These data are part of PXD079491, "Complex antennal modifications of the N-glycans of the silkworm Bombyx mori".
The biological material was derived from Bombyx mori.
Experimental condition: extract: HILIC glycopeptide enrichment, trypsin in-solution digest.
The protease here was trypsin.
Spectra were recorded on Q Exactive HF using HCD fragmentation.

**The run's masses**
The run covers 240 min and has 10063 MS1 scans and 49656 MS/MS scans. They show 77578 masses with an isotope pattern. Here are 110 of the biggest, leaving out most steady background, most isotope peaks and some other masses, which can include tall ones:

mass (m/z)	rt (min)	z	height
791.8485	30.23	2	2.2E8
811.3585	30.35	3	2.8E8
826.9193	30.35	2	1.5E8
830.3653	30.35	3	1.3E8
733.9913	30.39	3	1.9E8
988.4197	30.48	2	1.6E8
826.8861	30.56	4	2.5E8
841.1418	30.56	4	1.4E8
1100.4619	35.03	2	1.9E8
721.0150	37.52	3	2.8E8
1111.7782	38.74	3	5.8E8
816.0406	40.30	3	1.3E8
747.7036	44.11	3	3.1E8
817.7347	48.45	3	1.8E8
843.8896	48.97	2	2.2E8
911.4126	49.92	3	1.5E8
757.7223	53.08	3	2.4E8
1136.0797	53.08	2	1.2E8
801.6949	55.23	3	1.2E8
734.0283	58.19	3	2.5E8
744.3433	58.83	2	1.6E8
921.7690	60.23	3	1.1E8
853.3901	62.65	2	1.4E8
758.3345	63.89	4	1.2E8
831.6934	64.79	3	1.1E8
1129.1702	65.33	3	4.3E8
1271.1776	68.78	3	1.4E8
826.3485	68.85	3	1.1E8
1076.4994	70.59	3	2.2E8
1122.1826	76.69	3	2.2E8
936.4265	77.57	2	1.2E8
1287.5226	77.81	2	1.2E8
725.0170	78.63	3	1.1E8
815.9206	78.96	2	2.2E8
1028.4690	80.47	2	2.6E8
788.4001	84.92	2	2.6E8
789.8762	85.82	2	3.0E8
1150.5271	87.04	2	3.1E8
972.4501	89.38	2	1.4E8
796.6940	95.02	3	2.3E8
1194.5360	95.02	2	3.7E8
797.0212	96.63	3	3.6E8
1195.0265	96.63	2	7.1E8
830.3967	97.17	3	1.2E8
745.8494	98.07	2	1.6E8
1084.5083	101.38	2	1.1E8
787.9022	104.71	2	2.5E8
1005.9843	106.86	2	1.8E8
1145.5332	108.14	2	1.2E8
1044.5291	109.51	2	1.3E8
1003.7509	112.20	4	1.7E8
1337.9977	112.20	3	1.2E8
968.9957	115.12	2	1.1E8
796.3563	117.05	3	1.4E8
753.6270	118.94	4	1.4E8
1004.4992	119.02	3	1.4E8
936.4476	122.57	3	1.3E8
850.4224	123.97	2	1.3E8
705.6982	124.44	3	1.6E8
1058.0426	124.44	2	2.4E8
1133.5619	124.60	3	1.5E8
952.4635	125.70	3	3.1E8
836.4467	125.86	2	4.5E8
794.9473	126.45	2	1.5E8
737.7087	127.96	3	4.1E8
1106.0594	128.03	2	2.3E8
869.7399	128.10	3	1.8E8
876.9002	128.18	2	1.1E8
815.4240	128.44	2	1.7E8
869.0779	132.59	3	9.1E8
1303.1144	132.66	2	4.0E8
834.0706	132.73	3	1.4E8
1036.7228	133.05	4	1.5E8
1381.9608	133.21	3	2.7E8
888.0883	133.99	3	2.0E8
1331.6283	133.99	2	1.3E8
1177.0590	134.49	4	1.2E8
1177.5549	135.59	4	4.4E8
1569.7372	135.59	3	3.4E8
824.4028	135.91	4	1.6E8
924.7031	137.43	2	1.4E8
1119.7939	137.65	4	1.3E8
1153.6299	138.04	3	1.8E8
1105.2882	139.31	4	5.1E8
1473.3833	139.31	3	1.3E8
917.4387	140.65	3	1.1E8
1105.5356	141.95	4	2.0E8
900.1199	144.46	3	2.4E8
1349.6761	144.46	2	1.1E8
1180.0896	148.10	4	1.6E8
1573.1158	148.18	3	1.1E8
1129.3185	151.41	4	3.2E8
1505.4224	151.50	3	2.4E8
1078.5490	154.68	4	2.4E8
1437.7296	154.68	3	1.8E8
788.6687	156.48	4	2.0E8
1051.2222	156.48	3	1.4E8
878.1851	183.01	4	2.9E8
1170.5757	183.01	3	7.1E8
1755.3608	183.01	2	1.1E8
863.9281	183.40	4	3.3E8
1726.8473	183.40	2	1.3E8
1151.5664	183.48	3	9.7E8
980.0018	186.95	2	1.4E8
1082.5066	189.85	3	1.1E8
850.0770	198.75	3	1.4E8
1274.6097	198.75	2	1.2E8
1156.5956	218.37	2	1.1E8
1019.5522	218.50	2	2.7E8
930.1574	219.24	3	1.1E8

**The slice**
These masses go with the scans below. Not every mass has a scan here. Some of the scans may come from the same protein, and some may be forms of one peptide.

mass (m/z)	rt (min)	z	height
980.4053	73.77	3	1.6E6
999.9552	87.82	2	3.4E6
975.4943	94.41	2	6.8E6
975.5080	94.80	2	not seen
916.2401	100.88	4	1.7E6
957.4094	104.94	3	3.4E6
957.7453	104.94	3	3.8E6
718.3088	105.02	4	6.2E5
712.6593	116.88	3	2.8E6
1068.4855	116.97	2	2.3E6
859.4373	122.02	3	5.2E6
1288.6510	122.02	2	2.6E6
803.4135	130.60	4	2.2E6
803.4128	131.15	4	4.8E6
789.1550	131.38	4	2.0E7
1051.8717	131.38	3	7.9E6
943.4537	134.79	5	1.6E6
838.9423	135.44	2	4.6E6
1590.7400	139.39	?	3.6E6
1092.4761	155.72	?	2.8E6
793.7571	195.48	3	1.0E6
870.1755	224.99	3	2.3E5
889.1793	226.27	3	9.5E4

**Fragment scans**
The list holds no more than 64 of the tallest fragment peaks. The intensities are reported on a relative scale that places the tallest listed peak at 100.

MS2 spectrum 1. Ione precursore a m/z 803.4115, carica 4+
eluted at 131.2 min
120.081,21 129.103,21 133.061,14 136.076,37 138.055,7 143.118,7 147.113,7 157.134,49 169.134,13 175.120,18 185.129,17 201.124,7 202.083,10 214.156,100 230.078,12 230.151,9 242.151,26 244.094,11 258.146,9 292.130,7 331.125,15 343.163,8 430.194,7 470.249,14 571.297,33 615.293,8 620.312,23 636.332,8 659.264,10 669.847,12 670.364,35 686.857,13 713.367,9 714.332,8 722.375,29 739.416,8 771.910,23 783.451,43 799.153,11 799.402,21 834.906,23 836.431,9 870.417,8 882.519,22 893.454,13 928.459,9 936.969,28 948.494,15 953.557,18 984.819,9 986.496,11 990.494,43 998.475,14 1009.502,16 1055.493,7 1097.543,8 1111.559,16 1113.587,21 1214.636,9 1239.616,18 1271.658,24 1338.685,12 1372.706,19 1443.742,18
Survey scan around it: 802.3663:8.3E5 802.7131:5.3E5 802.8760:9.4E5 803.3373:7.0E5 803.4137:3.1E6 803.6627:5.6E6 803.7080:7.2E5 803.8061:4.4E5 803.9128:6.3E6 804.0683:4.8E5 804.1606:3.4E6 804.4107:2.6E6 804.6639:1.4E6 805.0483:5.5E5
Ion assignments: no ion series assigned
Possible peptides: no peptide assigned

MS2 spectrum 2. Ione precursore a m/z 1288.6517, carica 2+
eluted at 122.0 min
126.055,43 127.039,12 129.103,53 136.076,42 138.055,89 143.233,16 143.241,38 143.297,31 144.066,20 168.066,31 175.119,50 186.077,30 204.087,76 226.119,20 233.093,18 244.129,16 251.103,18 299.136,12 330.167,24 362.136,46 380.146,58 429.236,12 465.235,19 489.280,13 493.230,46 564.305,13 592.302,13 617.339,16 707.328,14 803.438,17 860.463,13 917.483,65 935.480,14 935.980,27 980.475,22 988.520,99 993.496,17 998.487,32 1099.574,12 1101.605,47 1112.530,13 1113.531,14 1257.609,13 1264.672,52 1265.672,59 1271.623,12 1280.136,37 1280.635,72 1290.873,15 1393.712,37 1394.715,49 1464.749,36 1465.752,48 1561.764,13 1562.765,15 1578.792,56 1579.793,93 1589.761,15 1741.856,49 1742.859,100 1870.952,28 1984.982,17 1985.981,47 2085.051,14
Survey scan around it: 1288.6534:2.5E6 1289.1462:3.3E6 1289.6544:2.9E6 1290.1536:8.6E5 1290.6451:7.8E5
Ion assignments:
1742.86  y16 13C
988.52  y10
1579.79  y15 13C
1280.64  parent-NH3 2+ 13C
917.48  y9
1265.67  y12 13C
380.15  b3
1578.79  y15
1264.67  y12
175.12  y1
1394.72  y13 13C
1741.86  y16
1465.75  y14 13C
1101.61  y11
493.23  b4
362.14  b3-H2O
136.08  imm(Y)
1393.71  y13
1280.14  parent-NH3 2+
1464.75  y14
998.49  b8
935.98  y17 2+ 13C
330.17  internal SEL
980.48  b18 2+
465.24  a4
233.09  b2-H2O
251.10  b2
803.44  y7
1984.98  y18
617.34  y5
244.13  internal DK
1562.77  y15-NH3 13C
707.33  b6
935.48  y17 2+
1113.53  b9 13C
592.30  b5
860.46  y8
1561.76  y15-NH3
489.28  y4
564.31  a5
1112.53  b9
429.24  internal SELV
Possible peptides:
1. YSELVDKYNAEYIAGGSVQNSLR: 99%
Source protein: Adenosine kinase (692855, Q2F635)

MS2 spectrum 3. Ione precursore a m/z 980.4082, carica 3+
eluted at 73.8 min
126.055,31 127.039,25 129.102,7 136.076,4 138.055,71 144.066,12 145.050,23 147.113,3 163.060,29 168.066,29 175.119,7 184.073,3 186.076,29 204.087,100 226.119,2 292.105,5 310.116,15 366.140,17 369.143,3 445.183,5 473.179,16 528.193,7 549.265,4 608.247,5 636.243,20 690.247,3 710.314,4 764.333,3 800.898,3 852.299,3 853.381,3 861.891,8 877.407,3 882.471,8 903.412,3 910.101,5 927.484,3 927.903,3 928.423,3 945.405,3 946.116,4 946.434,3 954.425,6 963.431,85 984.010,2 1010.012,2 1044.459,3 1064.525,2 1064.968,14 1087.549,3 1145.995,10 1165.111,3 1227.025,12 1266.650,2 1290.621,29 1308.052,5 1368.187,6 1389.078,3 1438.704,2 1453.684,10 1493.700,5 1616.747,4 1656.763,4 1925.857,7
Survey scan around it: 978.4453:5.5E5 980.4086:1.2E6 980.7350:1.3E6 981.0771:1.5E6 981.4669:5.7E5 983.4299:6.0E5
Ion assignments:
204.09  ox HexNAc
963.43  Y1 2+
138.06  ox HexNAc fragment
186.08  ox HexNAc-H2O
168.07  ox HexNAc-2H2O
636.24  b5
366.14  ox HexHexNAc
473.18  b4
310.12  b3
1064.97  Y2 2+
1227.03  Y4 2+
144.07  ox HexNAc fragment
1146.00  Y3 2+
861.89  Y0 2+
175.12  y1
1925.86  Y1
528.19  ox Hex2HexNAc
445.18  a4
608.25  a5
1308.05  Y5 2+
292.11  b3-H2O
136.08  imm(Y)
549.27  y5
710.31  b13 2+
764.33  Y3 3+
1087.55  y10
Possible peptides:
1. GDHYYPEVN(HexNAc2Hex5)VTSGER: 90%
Source protein: Peroxidase (A0A8R2GCZ5)

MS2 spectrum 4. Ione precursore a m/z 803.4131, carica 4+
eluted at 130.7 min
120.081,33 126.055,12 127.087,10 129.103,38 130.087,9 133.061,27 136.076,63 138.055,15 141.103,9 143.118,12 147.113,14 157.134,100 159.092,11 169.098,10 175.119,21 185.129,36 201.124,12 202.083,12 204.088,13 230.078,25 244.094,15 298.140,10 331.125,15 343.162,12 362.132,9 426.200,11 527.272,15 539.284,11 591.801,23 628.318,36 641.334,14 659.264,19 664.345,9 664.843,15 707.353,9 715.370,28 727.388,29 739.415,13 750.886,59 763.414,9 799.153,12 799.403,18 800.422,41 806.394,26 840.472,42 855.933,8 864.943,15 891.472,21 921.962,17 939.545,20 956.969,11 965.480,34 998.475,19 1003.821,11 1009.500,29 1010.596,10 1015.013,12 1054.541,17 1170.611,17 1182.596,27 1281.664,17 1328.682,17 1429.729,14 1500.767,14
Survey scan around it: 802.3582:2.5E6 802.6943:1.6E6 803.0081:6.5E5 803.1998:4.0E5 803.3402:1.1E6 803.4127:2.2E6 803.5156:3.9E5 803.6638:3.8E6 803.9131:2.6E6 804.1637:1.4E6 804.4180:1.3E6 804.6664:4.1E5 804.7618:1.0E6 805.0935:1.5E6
Ion assignments:
157.13  a2
136.08  imm(Y)
750.89  y14 2+
840.47  y7
800.42  y15 2+
628.32  y5
185.13  b2
965.48  y18 2+
727.39  y6
1009.50  y28 3+
715.37  y13 2+
1182.60  b11
806.39  b15 2+
591.80  b11 2+
175.12  y1
891.47  b9
939.55  y8
799.40  parent-NH3 4+ 13C
1281.66  b12
1328.68  y12
921.96  y17 2+
1054.54  b10
1170.61  y10
527.27  y4
331.13  internal SNE
664.84  y12 2+
244.09  internal NE
864.94  y16 2+
641.33  b12 2+
1429.73  y13
1500.77  y14
202.08  internal SN
343.16  internal NEV
201.12  internal VT
1015.01  y19 2+
799.15  parent-NH3 4+
956.97  y18-NH3 2+
664.35  b7
763.41  b8
855.93  b16 2+
Possible peptides:
1. AIADGVHVQYQVSNEVATGTC(cam)AVLVTGTH(cam)R: 70%
Source protein: Adenosine kinase (692855, Q2F635), if the peptide is right

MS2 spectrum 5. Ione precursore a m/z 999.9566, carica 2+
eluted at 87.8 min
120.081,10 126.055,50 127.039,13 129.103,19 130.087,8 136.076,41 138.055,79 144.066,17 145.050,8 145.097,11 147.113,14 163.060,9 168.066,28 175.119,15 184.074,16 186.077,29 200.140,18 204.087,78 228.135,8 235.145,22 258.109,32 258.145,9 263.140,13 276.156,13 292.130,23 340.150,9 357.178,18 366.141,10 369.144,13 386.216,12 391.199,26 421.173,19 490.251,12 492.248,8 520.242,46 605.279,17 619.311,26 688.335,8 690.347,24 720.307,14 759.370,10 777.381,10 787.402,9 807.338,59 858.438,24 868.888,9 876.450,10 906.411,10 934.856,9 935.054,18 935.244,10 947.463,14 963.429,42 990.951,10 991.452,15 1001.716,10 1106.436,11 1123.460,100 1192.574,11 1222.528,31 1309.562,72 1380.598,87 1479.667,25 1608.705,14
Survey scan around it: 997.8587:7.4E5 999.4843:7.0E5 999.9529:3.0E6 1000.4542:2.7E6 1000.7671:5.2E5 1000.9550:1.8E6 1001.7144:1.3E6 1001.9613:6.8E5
Ion assignments:
1123.46  y10
1380.60  y13
1309.56  y12
807.34  y7
520.24  b4
963.43  y9
136.08  imm(Y)
258.11  internal QE
1222.53  y11
391.20  b3
619.31  b5
1479.67  y14
858.44  b8-H2O
690.35  b6
292.13  internal YQ
235.15  a2
129.10  y1-H2O
421.17  internal YQE
357.18  internal QEV
605.28  y5
991.45  parent-H2O 2+ 13C
1608.71  y15
147.11  y1
720.31  y6
276.16  y2
263.14  b2
490.25  y4
1106.44  y10-NH3
1192.57  b11
759.37  b7-H2O
906.41  y8
876.45  b8
777.38  b7
990.95  parent-H2O 2+
258.15  y2-H2O
868.89  y16 2+
130.09  y1-NH3
492.25  a4
Possible peptides:
1. VYQEVASVC(cam)GVSDDDVEK: 99%
Source protein: Cytochrome P450 (A0A8R2M7S4)

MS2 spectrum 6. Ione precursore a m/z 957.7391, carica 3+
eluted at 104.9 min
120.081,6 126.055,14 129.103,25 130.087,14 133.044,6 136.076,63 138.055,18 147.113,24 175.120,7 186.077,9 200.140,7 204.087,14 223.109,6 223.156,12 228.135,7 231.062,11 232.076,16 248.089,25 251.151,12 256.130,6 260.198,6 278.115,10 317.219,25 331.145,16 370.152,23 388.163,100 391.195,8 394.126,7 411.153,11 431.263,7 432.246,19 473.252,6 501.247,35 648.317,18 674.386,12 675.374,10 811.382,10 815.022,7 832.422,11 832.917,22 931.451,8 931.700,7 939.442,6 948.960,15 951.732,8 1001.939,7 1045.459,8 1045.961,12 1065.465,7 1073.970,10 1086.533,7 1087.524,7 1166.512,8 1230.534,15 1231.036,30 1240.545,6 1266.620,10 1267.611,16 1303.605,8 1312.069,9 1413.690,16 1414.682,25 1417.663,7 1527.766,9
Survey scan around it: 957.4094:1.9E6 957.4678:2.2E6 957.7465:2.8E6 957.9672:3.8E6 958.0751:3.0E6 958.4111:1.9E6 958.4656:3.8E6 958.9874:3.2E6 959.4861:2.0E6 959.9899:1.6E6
Ion assignments:
136.08  imm(Y)
1231.04  b22 2+ 13C
248.09  y2
232.08  b2
331.15  b3
1230.53  b22 2+
1045.96  b18 2+ 13C
411.15  y3
231.06  y2-NH3
1073.97  b19 2+
1312.07  b23 2+
1303.61  b11
951.73  parent-NH3 3+
1045.46  b18 2+
394.13  y3-NH3
1065.47  b19-NH3 2+
1001.94  b17 2+
120.08  imm(F)
133.04  a1
Possible peptides:
1. C(cam)AVYC(cam)ATHVIQHPGC(cam)TFSGPSEYND picked at isotope +1: 90%
Source protein: Adenosine kinase (692855, Q2F635)

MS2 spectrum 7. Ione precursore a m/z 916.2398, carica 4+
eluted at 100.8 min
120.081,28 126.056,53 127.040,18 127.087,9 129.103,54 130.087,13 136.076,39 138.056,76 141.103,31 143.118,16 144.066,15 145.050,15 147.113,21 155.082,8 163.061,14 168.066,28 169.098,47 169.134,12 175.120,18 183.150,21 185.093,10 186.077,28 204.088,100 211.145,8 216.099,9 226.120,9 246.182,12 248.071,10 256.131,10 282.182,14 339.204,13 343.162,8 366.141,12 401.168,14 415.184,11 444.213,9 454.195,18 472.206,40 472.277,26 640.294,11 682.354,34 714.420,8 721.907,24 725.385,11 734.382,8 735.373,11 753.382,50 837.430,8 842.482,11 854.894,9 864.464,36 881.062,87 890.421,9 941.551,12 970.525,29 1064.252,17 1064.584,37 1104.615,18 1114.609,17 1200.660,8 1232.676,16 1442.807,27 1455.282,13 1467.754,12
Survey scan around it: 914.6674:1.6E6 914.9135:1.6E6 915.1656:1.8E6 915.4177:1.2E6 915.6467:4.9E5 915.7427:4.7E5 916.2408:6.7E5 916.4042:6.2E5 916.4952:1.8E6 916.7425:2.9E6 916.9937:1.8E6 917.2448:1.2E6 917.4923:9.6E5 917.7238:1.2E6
Ion assignments:
129.10  y1-H2O
753.38  b8
169.10  b2
472.21  b5
136.08  imm(Y)
1064.58  y30 3+ 13C
864.46  b18-H2O 2+
141.10  a2
970.53  y27 3+
1442.81  y12
472.28  y4
721.91  y12 2+
147.11  y1
454.20  b5-H2O
1104.62  y9
1114.61  y20 2+
1064.25  y30 3+
1232.68  y10
282.18  internal PAI
401.17  internal PSSE
1455.28  y27 2+
339.20  internal QPI
130.09  y1-NH3
246.18  y2
941.55  y8
735.37  b8-H2O
725.39  a8
640.29  b7
842.48  y7
256.13  b3
444.21  a5
714.42  y6
343.16  b4
Possible peptides:
1. APSSEPAIPGPSQSKPITSTASQPIQYVQNKPEVK: 90%
Source protein: Argonaute 2 (ago2, Q59HV7)

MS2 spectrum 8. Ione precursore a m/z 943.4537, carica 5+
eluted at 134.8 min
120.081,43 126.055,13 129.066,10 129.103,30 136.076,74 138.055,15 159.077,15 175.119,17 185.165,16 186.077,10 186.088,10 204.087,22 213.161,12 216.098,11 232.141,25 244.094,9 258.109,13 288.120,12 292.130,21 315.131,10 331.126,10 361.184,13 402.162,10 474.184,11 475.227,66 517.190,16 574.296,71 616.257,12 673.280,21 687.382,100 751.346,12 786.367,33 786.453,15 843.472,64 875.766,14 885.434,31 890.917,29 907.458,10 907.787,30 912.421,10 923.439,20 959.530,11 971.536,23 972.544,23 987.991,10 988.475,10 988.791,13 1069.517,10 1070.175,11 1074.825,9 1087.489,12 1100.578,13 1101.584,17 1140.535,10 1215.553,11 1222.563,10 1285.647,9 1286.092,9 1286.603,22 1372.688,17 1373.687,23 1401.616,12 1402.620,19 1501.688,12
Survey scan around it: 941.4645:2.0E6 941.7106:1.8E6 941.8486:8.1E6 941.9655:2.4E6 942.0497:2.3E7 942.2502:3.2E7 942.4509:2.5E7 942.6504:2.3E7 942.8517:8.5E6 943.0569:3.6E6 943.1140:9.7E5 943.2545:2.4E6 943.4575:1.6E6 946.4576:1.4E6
Ion assignments: no ion series assigned
Possible peptides: no reliable match

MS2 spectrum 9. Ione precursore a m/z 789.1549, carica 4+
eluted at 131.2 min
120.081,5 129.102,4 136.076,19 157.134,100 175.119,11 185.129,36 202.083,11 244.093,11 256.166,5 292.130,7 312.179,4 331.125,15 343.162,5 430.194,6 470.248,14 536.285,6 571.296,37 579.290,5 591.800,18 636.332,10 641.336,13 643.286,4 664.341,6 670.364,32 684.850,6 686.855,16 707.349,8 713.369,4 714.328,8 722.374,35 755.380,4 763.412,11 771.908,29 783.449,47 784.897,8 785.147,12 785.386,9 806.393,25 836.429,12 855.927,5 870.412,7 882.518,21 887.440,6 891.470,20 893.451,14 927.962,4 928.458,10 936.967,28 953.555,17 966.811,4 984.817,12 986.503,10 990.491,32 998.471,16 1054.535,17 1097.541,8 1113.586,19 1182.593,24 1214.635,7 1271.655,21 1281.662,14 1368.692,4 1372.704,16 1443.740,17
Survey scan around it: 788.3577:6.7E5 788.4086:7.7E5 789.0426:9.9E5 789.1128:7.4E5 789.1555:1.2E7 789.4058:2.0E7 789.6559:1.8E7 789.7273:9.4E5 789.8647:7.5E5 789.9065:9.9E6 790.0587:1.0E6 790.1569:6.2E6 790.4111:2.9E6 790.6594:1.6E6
Ion assignments:
157.13  a2
783.45  y7
571.30  y5
185.13  b2
722.37  y14 2+
670.36  y6
990.49  y28 3+
771.91  y15 2+
936.97  y18 2+
806.39  b15 2+
1182.59  b11
882.52  y8
1271.66  y12
891.47  b9
136.08  imm(Y)
1113.59  y10
591.80  b11 2+
953.56  y9
1443.74  y14
1054.54  b10
1372.70  y13
686.86  y13 2+
331.13  internal SNE
893.45  y17 2+
470.25  y4
1281.66  b12
641.34  b12 2+
785.15  parent-NH3 4+ 13C
836.43  y16 2+
175.12  y1
244.09  internal NE
763.41  b8
202.08  internal SN
986.50  y19 2+
636.33  y12 2+
784.90  parent-NH3 4+
1214.64  y11
292.13  internal QY
684.85  b13 2+
664.34  b7
430.19  internal VSNE
343.16  internal NEV
256.17  b3
855.93  b16 2+
312.18  y2
966.81  y27 3+
713.37  y14-H2O 2+
927.96  y18-H2O 2+
1368.69  b13
Possible peptides:
1. AIADGVHVQYQVSNEVATGTC(cam)AVLVTGTHR: 99%
Source protein: Adenosine kinase (692855, Q2F635)

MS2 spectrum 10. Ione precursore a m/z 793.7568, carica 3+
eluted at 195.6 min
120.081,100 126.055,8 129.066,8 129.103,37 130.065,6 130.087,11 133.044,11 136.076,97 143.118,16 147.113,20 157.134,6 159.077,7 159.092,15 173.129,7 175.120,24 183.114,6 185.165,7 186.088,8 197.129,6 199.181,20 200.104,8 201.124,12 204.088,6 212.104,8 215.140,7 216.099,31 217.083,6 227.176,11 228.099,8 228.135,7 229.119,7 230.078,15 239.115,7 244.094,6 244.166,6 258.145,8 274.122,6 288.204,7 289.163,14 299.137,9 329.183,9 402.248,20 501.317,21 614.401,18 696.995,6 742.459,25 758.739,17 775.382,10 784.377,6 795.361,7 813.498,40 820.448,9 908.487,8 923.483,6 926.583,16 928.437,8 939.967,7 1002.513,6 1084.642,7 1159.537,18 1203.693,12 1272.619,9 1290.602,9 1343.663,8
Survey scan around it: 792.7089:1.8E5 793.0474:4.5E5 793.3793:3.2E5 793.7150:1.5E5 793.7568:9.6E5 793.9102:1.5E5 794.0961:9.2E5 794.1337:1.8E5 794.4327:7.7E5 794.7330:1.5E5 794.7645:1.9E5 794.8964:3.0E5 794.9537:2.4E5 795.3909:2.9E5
Ion assignments:
120.08  imm(F)
136.08  imm(Y)
813.50  y7
216.10  internal TN
742.46  y6
175.12  y1
501.32  y4
402.25  y3
199.18  a2
614.40  y5
1159.54  b12-NH3
926.58  y8
289.16  y2
1203.69  y11
201.12  internal ID-CO
227.18  b2
1290.60  b14
129.07  internal GA
928.44  b10
200.10  internal AQ
186.09  internal GAG
228.14  internal LN
159.08  internal TG
229.12  internal ID
217.08  internal DT
244.09  internal AGD
Possible peptides:
1. IIDTNGAGDAFTGGYLAQLVLNR: 99%
Source protein: Adenosine kinase (692855, Q2F635)

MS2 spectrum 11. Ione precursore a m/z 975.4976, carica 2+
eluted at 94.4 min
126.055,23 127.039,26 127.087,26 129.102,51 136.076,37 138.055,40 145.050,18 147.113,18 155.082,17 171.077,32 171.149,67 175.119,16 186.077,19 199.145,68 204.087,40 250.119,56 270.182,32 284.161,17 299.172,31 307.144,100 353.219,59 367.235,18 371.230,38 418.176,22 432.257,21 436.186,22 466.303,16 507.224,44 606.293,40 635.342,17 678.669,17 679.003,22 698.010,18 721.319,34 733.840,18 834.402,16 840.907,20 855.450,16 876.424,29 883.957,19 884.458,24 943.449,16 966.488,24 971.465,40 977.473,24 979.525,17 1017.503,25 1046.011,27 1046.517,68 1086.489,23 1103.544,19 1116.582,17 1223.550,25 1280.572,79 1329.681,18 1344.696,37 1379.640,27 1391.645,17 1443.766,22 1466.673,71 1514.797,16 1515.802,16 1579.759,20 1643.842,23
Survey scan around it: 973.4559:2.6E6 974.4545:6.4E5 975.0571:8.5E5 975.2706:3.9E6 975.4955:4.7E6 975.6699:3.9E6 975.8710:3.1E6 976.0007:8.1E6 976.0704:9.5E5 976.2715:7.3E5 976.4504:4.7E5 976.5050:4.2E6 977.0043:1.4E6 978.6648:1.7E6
Ion assignments:
307.14  y2
1280.57  y11
1466.67  y13
199.15  b2
171.15  a2
353.22  b4-H2O
129.10  y1-H2O
507.22  y4
606.29  y5
971.47  y8
371.23  b4
1344.70  b13
721.32  y6
270.18  b3
876.42  y16 2+
1379.64  y12
1223.55  y10
966.49  parent-H2O 2+
1643.84  b16
1086.49  y9
1443.77  b14
418.18  y3-H2O
436.19  y3
1579.76  y14
840.91  y15 2+
733.84  y13 2+
147.11  y1
1116.58  b11
979.53  b10
1515.80  b15 13C
466.30  b5-H2O
834.40  y7
1514.80  b15
Possible peptides:
1. VVATISVGHDHIDVAEC(cam)K: 99%
Source protein: Glyoxylate reductase/hydroxypyruvate reductase (733128, Q1HPN4)

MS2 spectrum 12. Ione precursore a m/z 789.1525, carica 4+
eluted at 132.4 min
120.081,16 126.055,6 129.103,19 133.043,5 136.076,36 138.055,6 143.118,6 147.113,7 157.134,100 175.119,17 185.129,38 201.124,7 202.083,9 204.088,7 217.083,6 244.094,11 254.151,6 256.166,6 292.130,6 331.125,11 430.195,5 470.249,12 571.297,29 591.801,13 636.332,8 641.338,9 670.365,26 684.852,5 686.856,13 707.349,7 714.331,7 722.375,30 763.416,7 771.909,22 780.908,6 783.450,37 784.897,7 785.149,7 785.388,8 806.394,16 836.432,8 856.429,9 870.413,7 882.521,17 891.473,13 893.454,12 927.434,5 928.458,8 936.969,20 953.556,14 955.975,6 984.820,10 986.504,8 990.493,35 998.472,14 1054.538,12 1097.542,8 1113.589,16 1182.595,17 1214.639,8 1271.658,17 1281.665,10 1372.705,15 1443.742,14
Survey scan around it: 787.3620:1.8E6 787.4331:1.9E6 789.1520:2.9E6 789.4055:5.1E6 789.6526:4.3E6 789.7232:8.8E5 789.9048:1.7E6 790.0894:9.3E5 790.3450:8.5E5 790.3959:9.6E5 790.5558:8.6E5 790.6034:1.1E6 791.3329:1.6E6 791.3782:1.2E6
The same precursor as scan 9. Recurring here: scan 9's y14, y14 2+, y15 2+, y16 2+, y17 2+, y18 2+, y19 2+ and y28 3+.
Ion assignments:
157.13  a2
185.13  b2
783.45  y7
136.08  imm(Y)
990.49  y28 3+
722.38  y14 2+
571.30  y5
670.37  y6
771.91  y15 2+
936.97  y18 2+
1271.66  y12
1182.60  b11
882.52  y8
175.12  y1
806.39  b15 2+
1113.59  y10
1372.71  y13
953.56  y9
1443.74  y14
891.47  b9
591.80  b11 2+
686.86  y13 2+
1054.54  b10
893.45  y17 2+
470.25  y4
331.13  internal SNE
244.09  internal NE
1281.67  b12
202.08  internal SN
641.34  b12 2+
636.33  y12 2+
986.50  y19 2+
836.43  y16 2+
1214.64  y11
785.15  parent-NH3 4+ 13C
201.12  internal VT
784.90  parent-NH3 4+
763.42  b8
256.17  b3
292.13  internal QY
430.20  internal VSNE
133.04  imm(C(cam))
684.85  b13 2+
Possible peptides:
1. AIADGVHVQYQVSNEVATGTC(cam)AVLVTGTHR: 99%
Source protein: Adenosine kinase (692855, Q2F635)

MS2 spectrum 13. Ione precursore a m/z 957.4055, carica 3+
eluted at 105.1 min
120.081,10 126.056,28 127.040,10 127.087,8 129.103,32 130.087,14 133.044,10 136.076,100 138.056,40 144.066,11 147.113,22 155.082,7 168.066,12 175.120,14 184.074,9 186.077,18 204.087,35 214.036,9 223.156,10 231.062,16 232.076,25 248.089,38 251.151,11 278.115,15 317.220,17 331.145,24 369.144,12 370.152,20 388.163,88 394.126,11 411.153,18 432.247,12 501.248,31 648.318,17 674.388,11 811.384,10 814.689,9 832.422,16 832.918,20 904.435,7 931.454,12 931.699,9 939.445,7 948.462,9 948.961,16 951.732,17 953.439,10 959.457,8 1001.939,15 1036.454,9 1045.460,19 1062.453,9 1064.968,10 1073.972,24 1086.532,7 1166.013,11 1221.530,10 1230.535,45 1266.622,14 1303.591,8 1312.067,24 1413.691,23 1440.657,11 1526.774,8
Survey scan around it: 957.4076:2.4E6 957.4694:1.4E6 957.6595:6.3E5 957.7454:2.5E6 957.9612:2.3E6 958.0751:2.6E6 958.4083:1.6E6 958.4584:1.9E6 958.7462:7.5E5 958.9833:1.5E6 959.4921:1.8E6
Ion assignments:
136.08  imm(Y)
1230.54  b22 2+
248.09  y2
232.08  b2
1073.97  b19 2+
331.15  b3
1312.07  b23 2+
1045.46  b18 2+
411.15  y3
951.73  parent-NH3 3+
231.06  y2-NH3
278.12  internal YN
1001.94  b17 2+
1166.01  b21 2+
394.13  y3-NH3
1440.66  b12
1221.53  b22-H2O 2+
120.08  imm(F)
133.04  a1
1064.97  b19-H2O 2+
1036.45  b18-H2O 2+
1062.45  b9
1303.59  b11
127.09  internal PG-CO
155.08  internal PG
Possible peptides:
1. C(cam)AVYC(cam)ATHVIQHPGC(cam)TFSGPSEYND: 90%
Source protein: Adenosine kinase (692855, Q2F635)

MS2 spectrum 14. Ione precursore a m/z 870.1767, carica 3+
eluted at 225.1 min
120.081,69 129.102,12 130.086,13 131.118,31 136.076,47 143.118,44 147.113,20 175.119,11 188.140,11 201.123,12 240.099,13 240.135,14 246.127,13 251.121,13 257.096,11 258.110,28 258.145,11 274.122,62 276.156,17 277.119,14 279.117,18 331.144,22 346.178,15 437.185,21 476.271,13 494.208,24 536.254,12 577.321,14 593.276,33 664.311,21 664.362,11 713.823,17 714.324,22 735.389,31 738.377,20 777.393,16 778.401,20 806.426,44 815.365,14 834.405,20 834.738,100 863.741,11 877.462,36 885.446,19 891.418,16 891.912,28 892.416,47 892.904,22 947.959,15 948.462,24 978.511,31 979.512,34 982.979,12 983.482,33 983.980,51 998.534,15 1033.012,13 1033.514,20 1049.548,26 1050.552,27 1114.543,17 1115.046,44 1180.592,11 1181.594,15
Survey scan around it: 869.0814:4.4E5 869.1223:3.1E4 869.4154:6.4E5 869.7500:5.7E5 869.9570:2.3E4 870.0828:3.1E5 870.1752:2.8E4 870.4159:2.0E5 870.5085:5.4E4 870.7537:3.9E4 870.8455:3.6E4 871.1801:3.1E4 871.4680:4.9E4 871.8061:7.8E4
Ion assignments:
120.08  imm(F)
136.08  imm(Y)
738.38  y6
885.45  y7
279.12  b2
998.53  y8
251.12  a2
175.12  y1
Possible peptides:
1. MFIPIILVVVC(cam)VLLLFYSIAER: 60%
Source protein: Cytochrome P450 (A0A8R2M7S4), if the peptide is right
Looks chimeric with: LC(cam)YVALDFEQEMQTAAASTSLEK (3+, m/z 869.08): y1 147.11, b2 274.12, y2 276.16, b3 437.19, y4 476.27, b4 536.25, y5 577.32, y7 735.39, y8 806.43, y9 877.46, y10 978.51

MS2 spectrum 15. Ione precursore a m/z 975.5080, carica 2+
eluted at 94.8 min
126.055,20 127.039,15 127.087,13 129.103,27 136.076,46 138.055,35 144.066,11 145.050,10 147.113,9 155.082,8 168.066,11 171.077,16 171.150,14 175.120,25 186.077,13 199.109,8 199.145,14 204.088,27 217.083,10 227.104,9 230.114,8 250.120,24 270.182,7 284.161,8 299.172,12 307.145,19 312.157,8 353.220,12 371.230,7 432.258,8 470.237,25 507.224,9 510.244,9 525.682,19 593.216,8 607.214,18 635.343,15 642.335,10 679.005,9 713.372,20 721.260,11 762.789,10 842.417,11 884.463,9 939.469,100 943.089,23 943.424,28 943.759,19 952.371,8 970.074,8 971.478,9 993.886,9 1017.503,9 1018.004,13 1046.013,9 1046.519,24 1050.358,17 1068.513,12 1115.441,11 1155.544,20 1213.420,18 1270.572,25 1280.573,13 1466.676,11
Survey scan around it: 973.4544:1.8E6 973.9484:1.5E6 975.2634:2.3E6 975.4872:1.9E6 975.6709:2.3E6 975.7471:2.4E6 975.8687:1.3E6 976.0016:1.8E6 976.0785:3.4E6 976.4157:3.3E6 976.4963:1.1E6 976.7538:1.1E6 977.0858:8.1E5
Same precursor as scan 11 and at about the same time. The peaks in common include scan 11's b2, b3, b4, y1, y2, y4, y11 and y13.
Ion assignments:
129.10  y1-H2O
307.15  y2
199.15  b2
171.15  a2
1280.57  y11
353.22  b4-H2O
1466.68  y13
507.22  y4
147.11  y1
371.23  b4
270.18  b3
Possible peptides:
1. VVATISVGHDHIDVAEC(cam)K: 90%
Source protein: Glyoxylate reductase/hydroxypyruvate reductase (733128, Q1HPN4)

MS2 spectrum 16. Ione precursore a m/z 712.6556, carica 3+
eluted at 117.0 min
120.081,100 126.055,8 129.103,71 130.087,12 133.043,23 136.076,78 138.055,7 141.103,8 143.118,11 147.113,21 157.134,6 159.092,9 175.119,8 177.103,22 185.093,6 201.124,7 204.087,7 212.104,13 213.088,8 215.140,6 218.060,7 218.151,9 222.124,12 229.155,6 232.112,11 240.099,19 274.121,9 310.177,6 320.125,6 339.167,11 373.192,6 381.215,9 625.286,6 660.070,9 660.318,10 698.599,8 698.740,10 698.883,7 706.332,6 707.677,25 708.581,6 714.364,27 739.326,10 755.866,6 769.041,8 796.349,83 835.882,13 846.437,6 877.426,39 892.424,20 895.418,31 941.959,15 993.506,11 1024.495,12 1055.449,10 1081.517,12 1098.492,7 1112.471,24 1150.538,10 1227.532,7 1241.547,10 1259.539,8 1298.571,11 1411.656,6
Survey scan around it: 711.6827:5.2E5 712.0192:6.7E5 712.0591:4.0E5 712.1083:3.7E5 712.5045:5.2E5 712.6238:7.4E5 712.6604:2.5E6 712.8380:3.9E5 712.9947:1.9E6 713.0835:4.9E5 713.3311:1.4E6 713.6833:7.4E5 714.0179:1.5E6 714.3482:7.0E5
Ion assignments:
120.08  imm(F)
796.35  y7
136.08  imm(Y)
129.10  y1-H2O
877.43  b7
895.42  y8
714.36  b6
1112.47  y10
133.04  imm(C(cam))
147.11  y1
212.10  internal PN
1024.50  b8
130.09  y1-NH3
1081.52  b9
1241.55  b10
739.33  y6
1055.45  y9
218.15  y2
381.22  y3
274.12  internal IC(cam)
1259.54  y11
201.12  y2-NH3
218.06  internal GC(cam)
625.29  y5
Possible peptides:
1. KPNIC(cam)TYFGC(cam)VGNDEYAK: 99%
Source protein: Adenosine kinase (692855, Q2F635)

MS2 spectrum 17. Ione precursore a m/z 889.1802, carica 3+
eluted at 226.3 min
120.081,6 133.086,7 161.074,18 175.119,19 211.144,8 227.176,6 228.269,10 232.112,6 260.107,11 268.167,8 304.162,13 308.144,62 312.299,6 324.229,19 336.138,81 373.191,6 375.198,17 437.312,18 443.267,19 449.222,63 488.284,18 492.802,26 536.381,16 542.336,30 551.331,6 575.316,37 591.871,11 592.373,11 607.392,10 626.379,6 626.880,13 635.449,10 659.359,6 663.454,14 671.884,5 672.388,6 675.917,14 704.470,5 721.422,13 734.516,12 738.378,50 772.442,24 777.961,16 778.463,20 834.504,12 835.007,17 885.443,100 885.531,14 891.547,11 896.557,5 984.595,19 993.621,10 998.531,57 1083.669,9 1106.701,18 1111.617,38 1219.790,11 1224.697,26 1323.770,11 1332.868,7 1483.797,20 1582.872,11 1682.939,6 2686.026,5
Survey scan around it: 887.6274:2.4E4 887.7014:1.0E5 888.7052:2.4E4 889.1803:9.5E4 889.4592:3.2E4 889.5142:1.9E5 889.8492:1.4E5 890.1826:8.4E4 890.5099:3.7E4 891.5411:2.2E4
Ion assignments:
885.44  y7
336.14  b2
449.22  b3
308.14  a2
998.53  y8
738.38  y6
1111.62  y9
575.32  y5
1224.70  y10
772.44  b6
1483.80  y12
984.60  b8
175.12  y1
324.23  internal IPI
161.07  a1
437.31  internal IPII
488.28  y4
375.20  y3
536.38  internal PIILV
885.53  b7
304.16  y2
260.11  internal VC(cam)
1582.87  y13
1323.77  y11
635.45  internal PIILVV
1083.67  b9
211.14  internal IP
227.18  internal II
120.08  imm(F)
659.36  b5
232.11  internal VC(cam)-CO
373.19  internal C(cam)VL
Possible peptides:
1. M(cam)FIPIILVVVC(cam)VLLLFYSIAER: 45%
2. (cam)-MFIPIILVVVC(cam)VLLLFYSIAER: 10%
Localization is not certain.
Source protein: Cytochrome P450 (A0A8R2M7S4), if the peptide is right

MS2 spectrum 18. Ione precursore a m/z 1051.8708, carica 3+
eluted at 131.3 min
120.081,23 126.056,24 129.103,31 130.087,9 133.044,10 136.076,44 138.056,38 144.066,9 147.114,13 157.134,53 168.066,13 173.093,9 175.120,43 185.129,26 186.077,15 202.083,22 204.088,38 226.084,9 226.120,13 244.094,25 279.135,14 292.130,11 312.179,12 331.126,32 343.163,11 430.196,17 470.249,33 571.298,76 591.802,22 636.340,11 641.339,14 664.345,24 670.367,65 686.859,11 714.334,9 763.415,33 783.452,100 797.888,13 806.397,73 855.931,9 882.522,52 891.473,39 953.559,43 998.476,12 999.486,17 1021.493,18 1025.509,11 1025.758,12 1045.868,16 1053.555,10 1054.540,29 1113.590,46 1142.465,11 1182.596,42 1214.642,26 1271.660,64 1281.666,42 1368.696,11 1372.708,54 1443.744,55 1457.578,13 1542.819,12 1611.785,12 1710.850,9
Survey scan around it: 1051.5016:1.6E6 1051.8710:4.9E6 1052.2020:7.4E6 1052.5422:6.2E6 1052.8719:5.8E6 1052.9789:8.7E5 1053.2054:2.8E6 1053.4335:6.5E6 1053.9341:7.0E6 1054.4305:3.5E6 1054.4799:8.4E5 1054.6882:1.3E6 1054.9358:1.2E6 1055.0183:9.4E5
The same neutral mass as scan 9, at another charge and at about the same time. Shared peaks include scan 9's y8, y9, y10, y11, y12, y13, y13 2+ and y14.
Ion assignments:
783.45  y7
571.30  y5
806.40  b15 2+
670.37  y6
1271.66  y12
1443.74  y14
1372.71  y13
157.13  a2
882.52  y8
1113.59  y10
136.08  imm(Y)
953.56  y9
175.12  y1
1182.60  b11
1281.67  b12
891.47  b9
763.42  b8
470.25  y4
331.13  internal SNE
1054.54  b10
1214.64  y11
185.13  b2
244.09  internal NE
664.35  b7
591.80  b11 2+
202.08  internal SN
430.20  internal VSNE
1045.87  parent-H2O 3+
641.34  b12 2+
797.89  b15-NH3 2+
312.18  y2
1611.79  b15
1542.82  y15
686.86  y13 2+
343.16  internal NEV
1368.70  b13
292.13  internal QY
133.04  imm(C(cam))
226.08  internal NE-H2O
1710.85  b16
855.93  b16 2+
173.09  internal AT
Possible peptides:
1. AIADGVHVQYQVSNEVATGTC(cam)AVLVTGTHR: 99%
Source protein: Adenosine kinase (692855, Q2F635)

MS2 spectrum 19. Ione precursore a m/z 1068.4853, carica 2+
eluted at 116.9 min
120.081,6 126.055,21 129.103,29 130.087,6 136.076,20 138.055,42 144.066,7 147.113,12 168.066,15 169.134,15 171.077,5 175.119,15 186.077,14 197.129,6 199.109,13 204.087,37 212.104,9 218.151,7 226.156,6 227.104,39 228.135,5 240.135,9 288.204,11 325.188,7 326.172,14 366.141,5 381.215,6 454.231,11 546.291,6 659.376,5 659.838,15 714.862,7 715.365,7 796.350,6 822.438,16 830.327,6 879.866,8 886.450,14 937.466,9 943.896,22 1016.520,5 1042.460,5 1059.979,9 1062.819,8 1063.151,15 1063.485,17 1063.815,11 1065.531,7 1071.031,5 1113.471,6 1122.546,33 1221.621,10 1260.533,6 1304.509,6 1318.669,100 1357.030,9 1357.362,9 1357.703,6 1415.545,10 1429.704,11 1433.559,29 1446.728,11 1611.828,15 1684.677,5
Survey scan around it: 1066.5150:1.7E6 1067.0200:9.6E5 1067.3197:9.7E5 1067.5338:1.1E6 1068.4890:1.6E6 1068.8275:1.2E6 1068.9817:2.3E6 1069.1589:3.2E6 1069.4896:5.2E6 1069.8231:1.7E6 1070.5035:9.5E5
Same neutral mass as scan 16, at another charge and at about the same time. Shared peaks include that scan's y1, y2, y3 and y7.
Ion assignments:
129.10  y1-H2O
136.08  imm(Y)
147.11  y1
1059.98  parent-NH3 2+
218.15  y2
130.09  y1-NH3
120.08  imm(F)
381.22  y3
796.35  y7
226.16  b2
Possible peptides:
1. KPNIC(cam)TYFGC(cam)VGNDEYAK: 90%
Source protein: Adenosine kinase (692855, Q2F635)
Looks chimeric with: EKDEEKEDDDAEPEVQPVGQDYIEEIR (3+, m/z 1068.82): y1 175.12, y2 288.20, y4 546.29, y5 659.38, y6 822.44, y7 937.47, y8 1065.53, y9 1122.55, y10 1221.62, b11 1304.51, y11 1318.67, b12 1433.56, y12 1446.73

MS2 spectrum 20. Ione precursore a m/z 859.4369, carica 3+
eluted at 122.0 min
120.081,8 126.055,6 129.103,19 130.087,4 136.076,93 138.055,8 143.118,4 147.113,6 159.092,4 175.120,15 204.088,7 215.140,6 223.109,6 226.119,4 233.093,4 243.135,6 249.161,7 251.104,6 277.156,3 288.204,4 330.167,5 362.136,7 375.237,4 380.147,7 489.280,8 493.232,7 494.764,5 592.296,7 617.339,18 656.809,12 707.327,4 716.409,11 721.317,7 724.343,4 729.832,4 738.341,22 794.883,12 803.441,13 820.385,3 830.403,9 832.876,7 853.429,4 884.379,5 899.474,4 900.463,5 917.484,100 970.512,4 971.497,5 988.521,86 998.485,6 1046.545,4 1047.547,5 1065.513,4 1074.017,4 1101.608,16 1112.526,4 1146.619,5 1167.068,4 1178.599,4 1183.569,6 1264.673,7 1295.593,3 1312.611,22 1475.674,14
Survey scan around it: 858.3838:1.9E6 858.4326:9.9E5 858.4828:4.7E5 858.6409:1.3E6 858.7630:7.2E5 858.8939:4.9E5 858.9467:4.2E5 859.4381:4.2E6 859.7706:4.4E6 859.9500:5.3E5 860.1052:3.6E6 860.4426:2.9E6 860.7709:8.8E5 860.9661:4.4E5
Same neutral mass as scan 2, at another charge and at about the same time. Shared peaks include that scan's y1, y4, y5, y7, y9, y10, y11 and y12.
Ion assignments:
917.48  y9
136.08  imm(Y)
988.52  y10
1312.61  b11
738.34  b12 2+
617.34  y5
1101.61  y11
175.12  y1
1475.67  b12
803.44  y7
656.81  b11 2+
794.88  b13 2+
716.41  y6
830.40  b14 2+
489.28  y4
592.30  b5
362.14  b3-H2O
493.23  b4
249.16  internal YI-CO
380.15  b3
1264.67  y12
1183.57  b10
251.10  b2
223.11  a2
243.14  internal EL
215.14  internal EL-CO
998.49  b8
494.76  y10 2+
971.50  y10-NH3
900.46  y9-NH3
330.17  internal SEL
1112.53  b9
729.83  b12-NH3 2+
970.51  y10-H2O
899.47  y9-H2O
853.43  parent-H2O 3+
375.24  y3
233.09  b2-H2O
707.33  b6
288.20  y2
277.16  internal YI
1295.59  b11-NH3
Possible peptides:
1. YSELVDKYNAEYIAGGSVQNSLR: 99%
Source protein: Adenosine kinase (692855, Q2F635)

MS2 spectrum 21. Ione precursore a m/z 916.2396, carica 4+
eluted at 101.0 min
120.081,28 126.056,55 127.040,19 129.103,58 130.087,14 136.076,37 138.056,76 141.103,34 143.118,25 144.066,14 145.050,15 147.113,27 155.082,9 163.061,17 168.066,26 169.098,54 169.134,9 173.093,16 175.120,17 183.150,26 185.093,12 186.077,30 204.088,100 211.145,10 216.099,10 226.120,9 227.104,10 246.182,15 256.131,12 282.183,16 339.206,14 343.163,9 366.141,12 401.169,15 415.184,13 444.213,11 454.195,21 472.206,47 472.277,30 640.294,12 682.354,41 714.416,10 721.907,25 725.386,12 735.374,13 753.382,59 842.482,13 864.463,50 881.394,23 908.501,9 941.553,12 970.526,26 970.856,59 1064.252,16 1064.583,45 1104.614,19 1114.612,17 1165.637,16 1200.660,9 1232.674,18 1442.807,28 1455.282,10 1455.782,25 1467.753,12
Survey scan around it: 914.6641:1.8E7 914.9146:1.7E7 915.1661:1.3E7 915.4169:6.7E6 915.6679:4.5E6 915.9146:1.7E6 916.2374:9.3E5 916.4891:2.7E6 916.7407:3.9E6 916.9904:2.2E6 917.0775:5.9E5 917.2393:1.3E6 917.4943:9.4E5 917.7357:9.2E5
The same precursor as scan 7 and at about the same time. The peaks in common include that scan's y9, y10, y12, y12 2+, y20 2+, y27 2+, y27 3+ and y30 3+.
Ion assignments:
753.38  b8
970.86  y27 3+ 13C
129.10  y1-H2O
169.10  b2
864.46  b18-H2O 2+
472.21  b5
1064.58  y30 3+ 13C
136.08  imm(Y)
141.10  a2
472.28  y4
1442.81  y12
147.11  y1
970.53  y27 3+
183.15  internal IP-CO
1455.78  y27 2+ 13C
721.91  y12 2+
454.20  b5-H2O
1104.61  y9
1232.67  y10
1114.61  y20 2+
173.09  internal TA
282.18  internal PAI
1064.25  y30 3+
401.17  internal PSSE
246.18  y2
339.21  internal QPI
130.09  y1-NH3
842.48  y7
735.37  b8-H2O
185.09  internal PS
941.55  y8
640.29  b7
256.13  b3
725.39  a8
444.21  a5
211.15  internal IP
714.42  y6
1455.28  y27 2+
227.10  internal EP
216.10  internal SQ
226.12  internal QP
155.08  internal PG
343.16  b4
Possible peptides:
1. APSSEPAIPGPSQSKPITSTASQPIQYVQNKPEVK: 90%
Source protein: Argonaute 2 (ago2, Q59HV7)

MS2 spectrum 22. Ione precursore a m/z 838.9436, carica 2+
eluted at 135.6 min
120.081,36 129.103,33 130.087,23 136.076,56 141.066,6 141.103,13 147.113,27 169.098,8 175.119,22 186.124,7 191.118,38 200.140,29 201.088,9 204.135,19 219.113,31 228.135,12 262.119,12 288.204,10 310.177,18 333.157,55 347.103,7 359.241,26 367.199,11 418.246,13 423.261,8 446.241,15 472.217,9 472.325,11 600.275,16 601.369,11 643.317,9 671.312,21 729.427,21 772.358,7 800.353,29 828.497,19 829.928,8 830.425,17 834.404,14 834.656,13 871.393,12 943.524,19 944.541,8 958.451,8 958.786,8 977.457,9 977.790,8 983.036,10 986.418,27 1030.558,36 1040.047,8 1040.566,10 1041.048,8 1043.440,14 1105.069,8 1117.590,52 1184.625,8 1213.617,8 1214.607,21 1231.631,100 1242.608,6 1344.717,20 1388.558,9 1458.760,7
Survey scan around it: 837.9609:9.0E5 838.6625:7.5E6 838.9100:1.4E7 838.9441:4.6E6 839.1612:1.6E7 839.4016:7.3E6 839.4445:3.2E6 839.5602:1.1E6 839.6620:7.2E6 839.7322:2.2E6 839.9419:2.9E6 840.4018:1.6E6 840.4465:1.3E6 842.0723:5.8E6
Ion assignments:
1231.63  y11
333.16  b3
1117.59  y10
191.12  a2
120.08  imm(F)
1030.56  y9
219.11  b2
200.14  internal NI-CO
359.24  y3
175.12  y1
1214.61  y11-NH3
729.43  y6
1344.72  y12
943.52  y8
828.50  y7
830.43  parent-NH3 2+
446.24  b4
418.25  a4
228.14  internal NI
262.12  internal FN
472.33  y4
601.37  y5
288.20  y2
829.93  parent-H2O 2+
1213.62  y11-H2O
1458.76  y13
Possible peptides:
1. AFNINSSDVQEIALR: 99%
Source protein: Adenosine kinase (692855, Q2F635)

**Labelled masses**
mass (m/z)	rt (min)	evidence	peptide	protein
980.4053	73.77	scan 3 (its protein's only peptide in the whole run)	GDHYYPEVN(HexNAc2Hex5)VTSGER	Peroxidase (A0A8R2GCZ5) (rests on one peptide)
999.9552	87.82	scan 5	VYQEVASVC(cam)GVSDDDVEK	Cytochrome P450 (A0A8R2M7S4)
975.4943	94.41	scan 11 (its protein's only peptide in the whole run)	VVATISVGHDHIDVAEC(cam)K	Glyoxylate reductase/hydroxypyruvate reductase (Q1HPN4) (rests on one peptide)
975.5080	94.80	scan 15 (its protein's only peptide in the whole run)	VVATISVGHDHIDVAEC(cam)K	Glyoxylate reductase/hydroxypyruvate reductase (Q1HPN4) (rests on one peptide)
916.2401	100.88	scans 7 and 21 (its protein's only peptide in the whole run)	APSSEPAIPGPSQSKPITSTASQPIQYVQNKPEVK	ago2 (rests on one peptide)
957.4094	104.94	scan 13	C(cam)AVYC(cam)ATHVIQHPGC(cam)TFSGPSEYND	Adenosine kinase (Q2F635)
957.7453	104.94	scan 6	C(cam)AVYC(cam)ATHVIQHPGC(cam)TFSGPSEYND picked at isotope +1	Adenosine kinase (Q2F635)
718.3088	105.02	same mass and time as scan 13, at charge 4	C(cam)AVYC(cam)ATHVIQHPGC(cam)TFSGPSEYND	Adenosine kinase (Q2F635)
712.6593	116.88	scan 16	KPNIC(cam)TYFGC(cam)VGNDEYAK	Adenosine kinase (Q2F635)
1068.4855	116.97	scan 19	KPNIC(cam)TYFGC(cam)VGNDEYAK	Adenosine kinase (Q2F635)
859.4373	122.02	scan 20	YSELVDKYNAEYIAGGSVQNSLR	Adenosine kinase (Q2F635)
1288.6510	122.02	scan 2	YSELVDKYNAEYIAGGSVQNSLR	Adenosine kinase (Q2F635)
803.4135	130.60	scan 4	AIADGVHVQYQVSNEVATGTC(cam)AVLVTGTH(cam)R (uncertain)	Adenosine kinase (Q2F635), if the peptide is right
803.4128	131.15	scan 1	unlabelled	-
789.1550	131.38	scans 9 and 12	AIADGVHVQYQVSNEVATGTC(cam)AVLVTGTHR	Adenosine kinase (Q2F635)
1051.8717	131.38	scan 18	AIADGVHVQYQVSNEVATGTC(cam)AVLVTGTHR	Adenosine kinase (Q2F635)
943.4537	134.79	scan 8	unlabelled	-
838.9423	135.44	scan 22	AFNINSSDVQEIALR	Adenosine kinase (Q2F635)
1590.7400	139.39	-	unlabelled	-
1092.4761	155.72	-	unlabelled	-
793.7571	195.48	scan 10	IIDTNGAGDAFTGGYLAQLVLNR	Adenosine kinase (Q2F635)
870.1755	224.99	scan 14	MFIPIILVVVC(cam)VLLLFYSIAER (uncertain)	Cytochrome P450 (A0A8R2M7S4), if the peptide is right
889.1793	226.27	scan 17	M(cam)FIPIILVVVC(cam)VLLLFYSIAER (only a guess)	Cytochrome P450 (A0A8R2M7S4), if the peptide is right

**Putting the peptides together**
- Scans 2, 6, 9, 10, 12, 13, 16, 18, 19, 20 and 22: 6 peptides of Adenosine kinase (692855, Q2F635). These scans cover residues 54-76, 84-101, 107-136, 236-250, 295-317 and 325-349 of its 349 residues. Scan 4 may belong here too.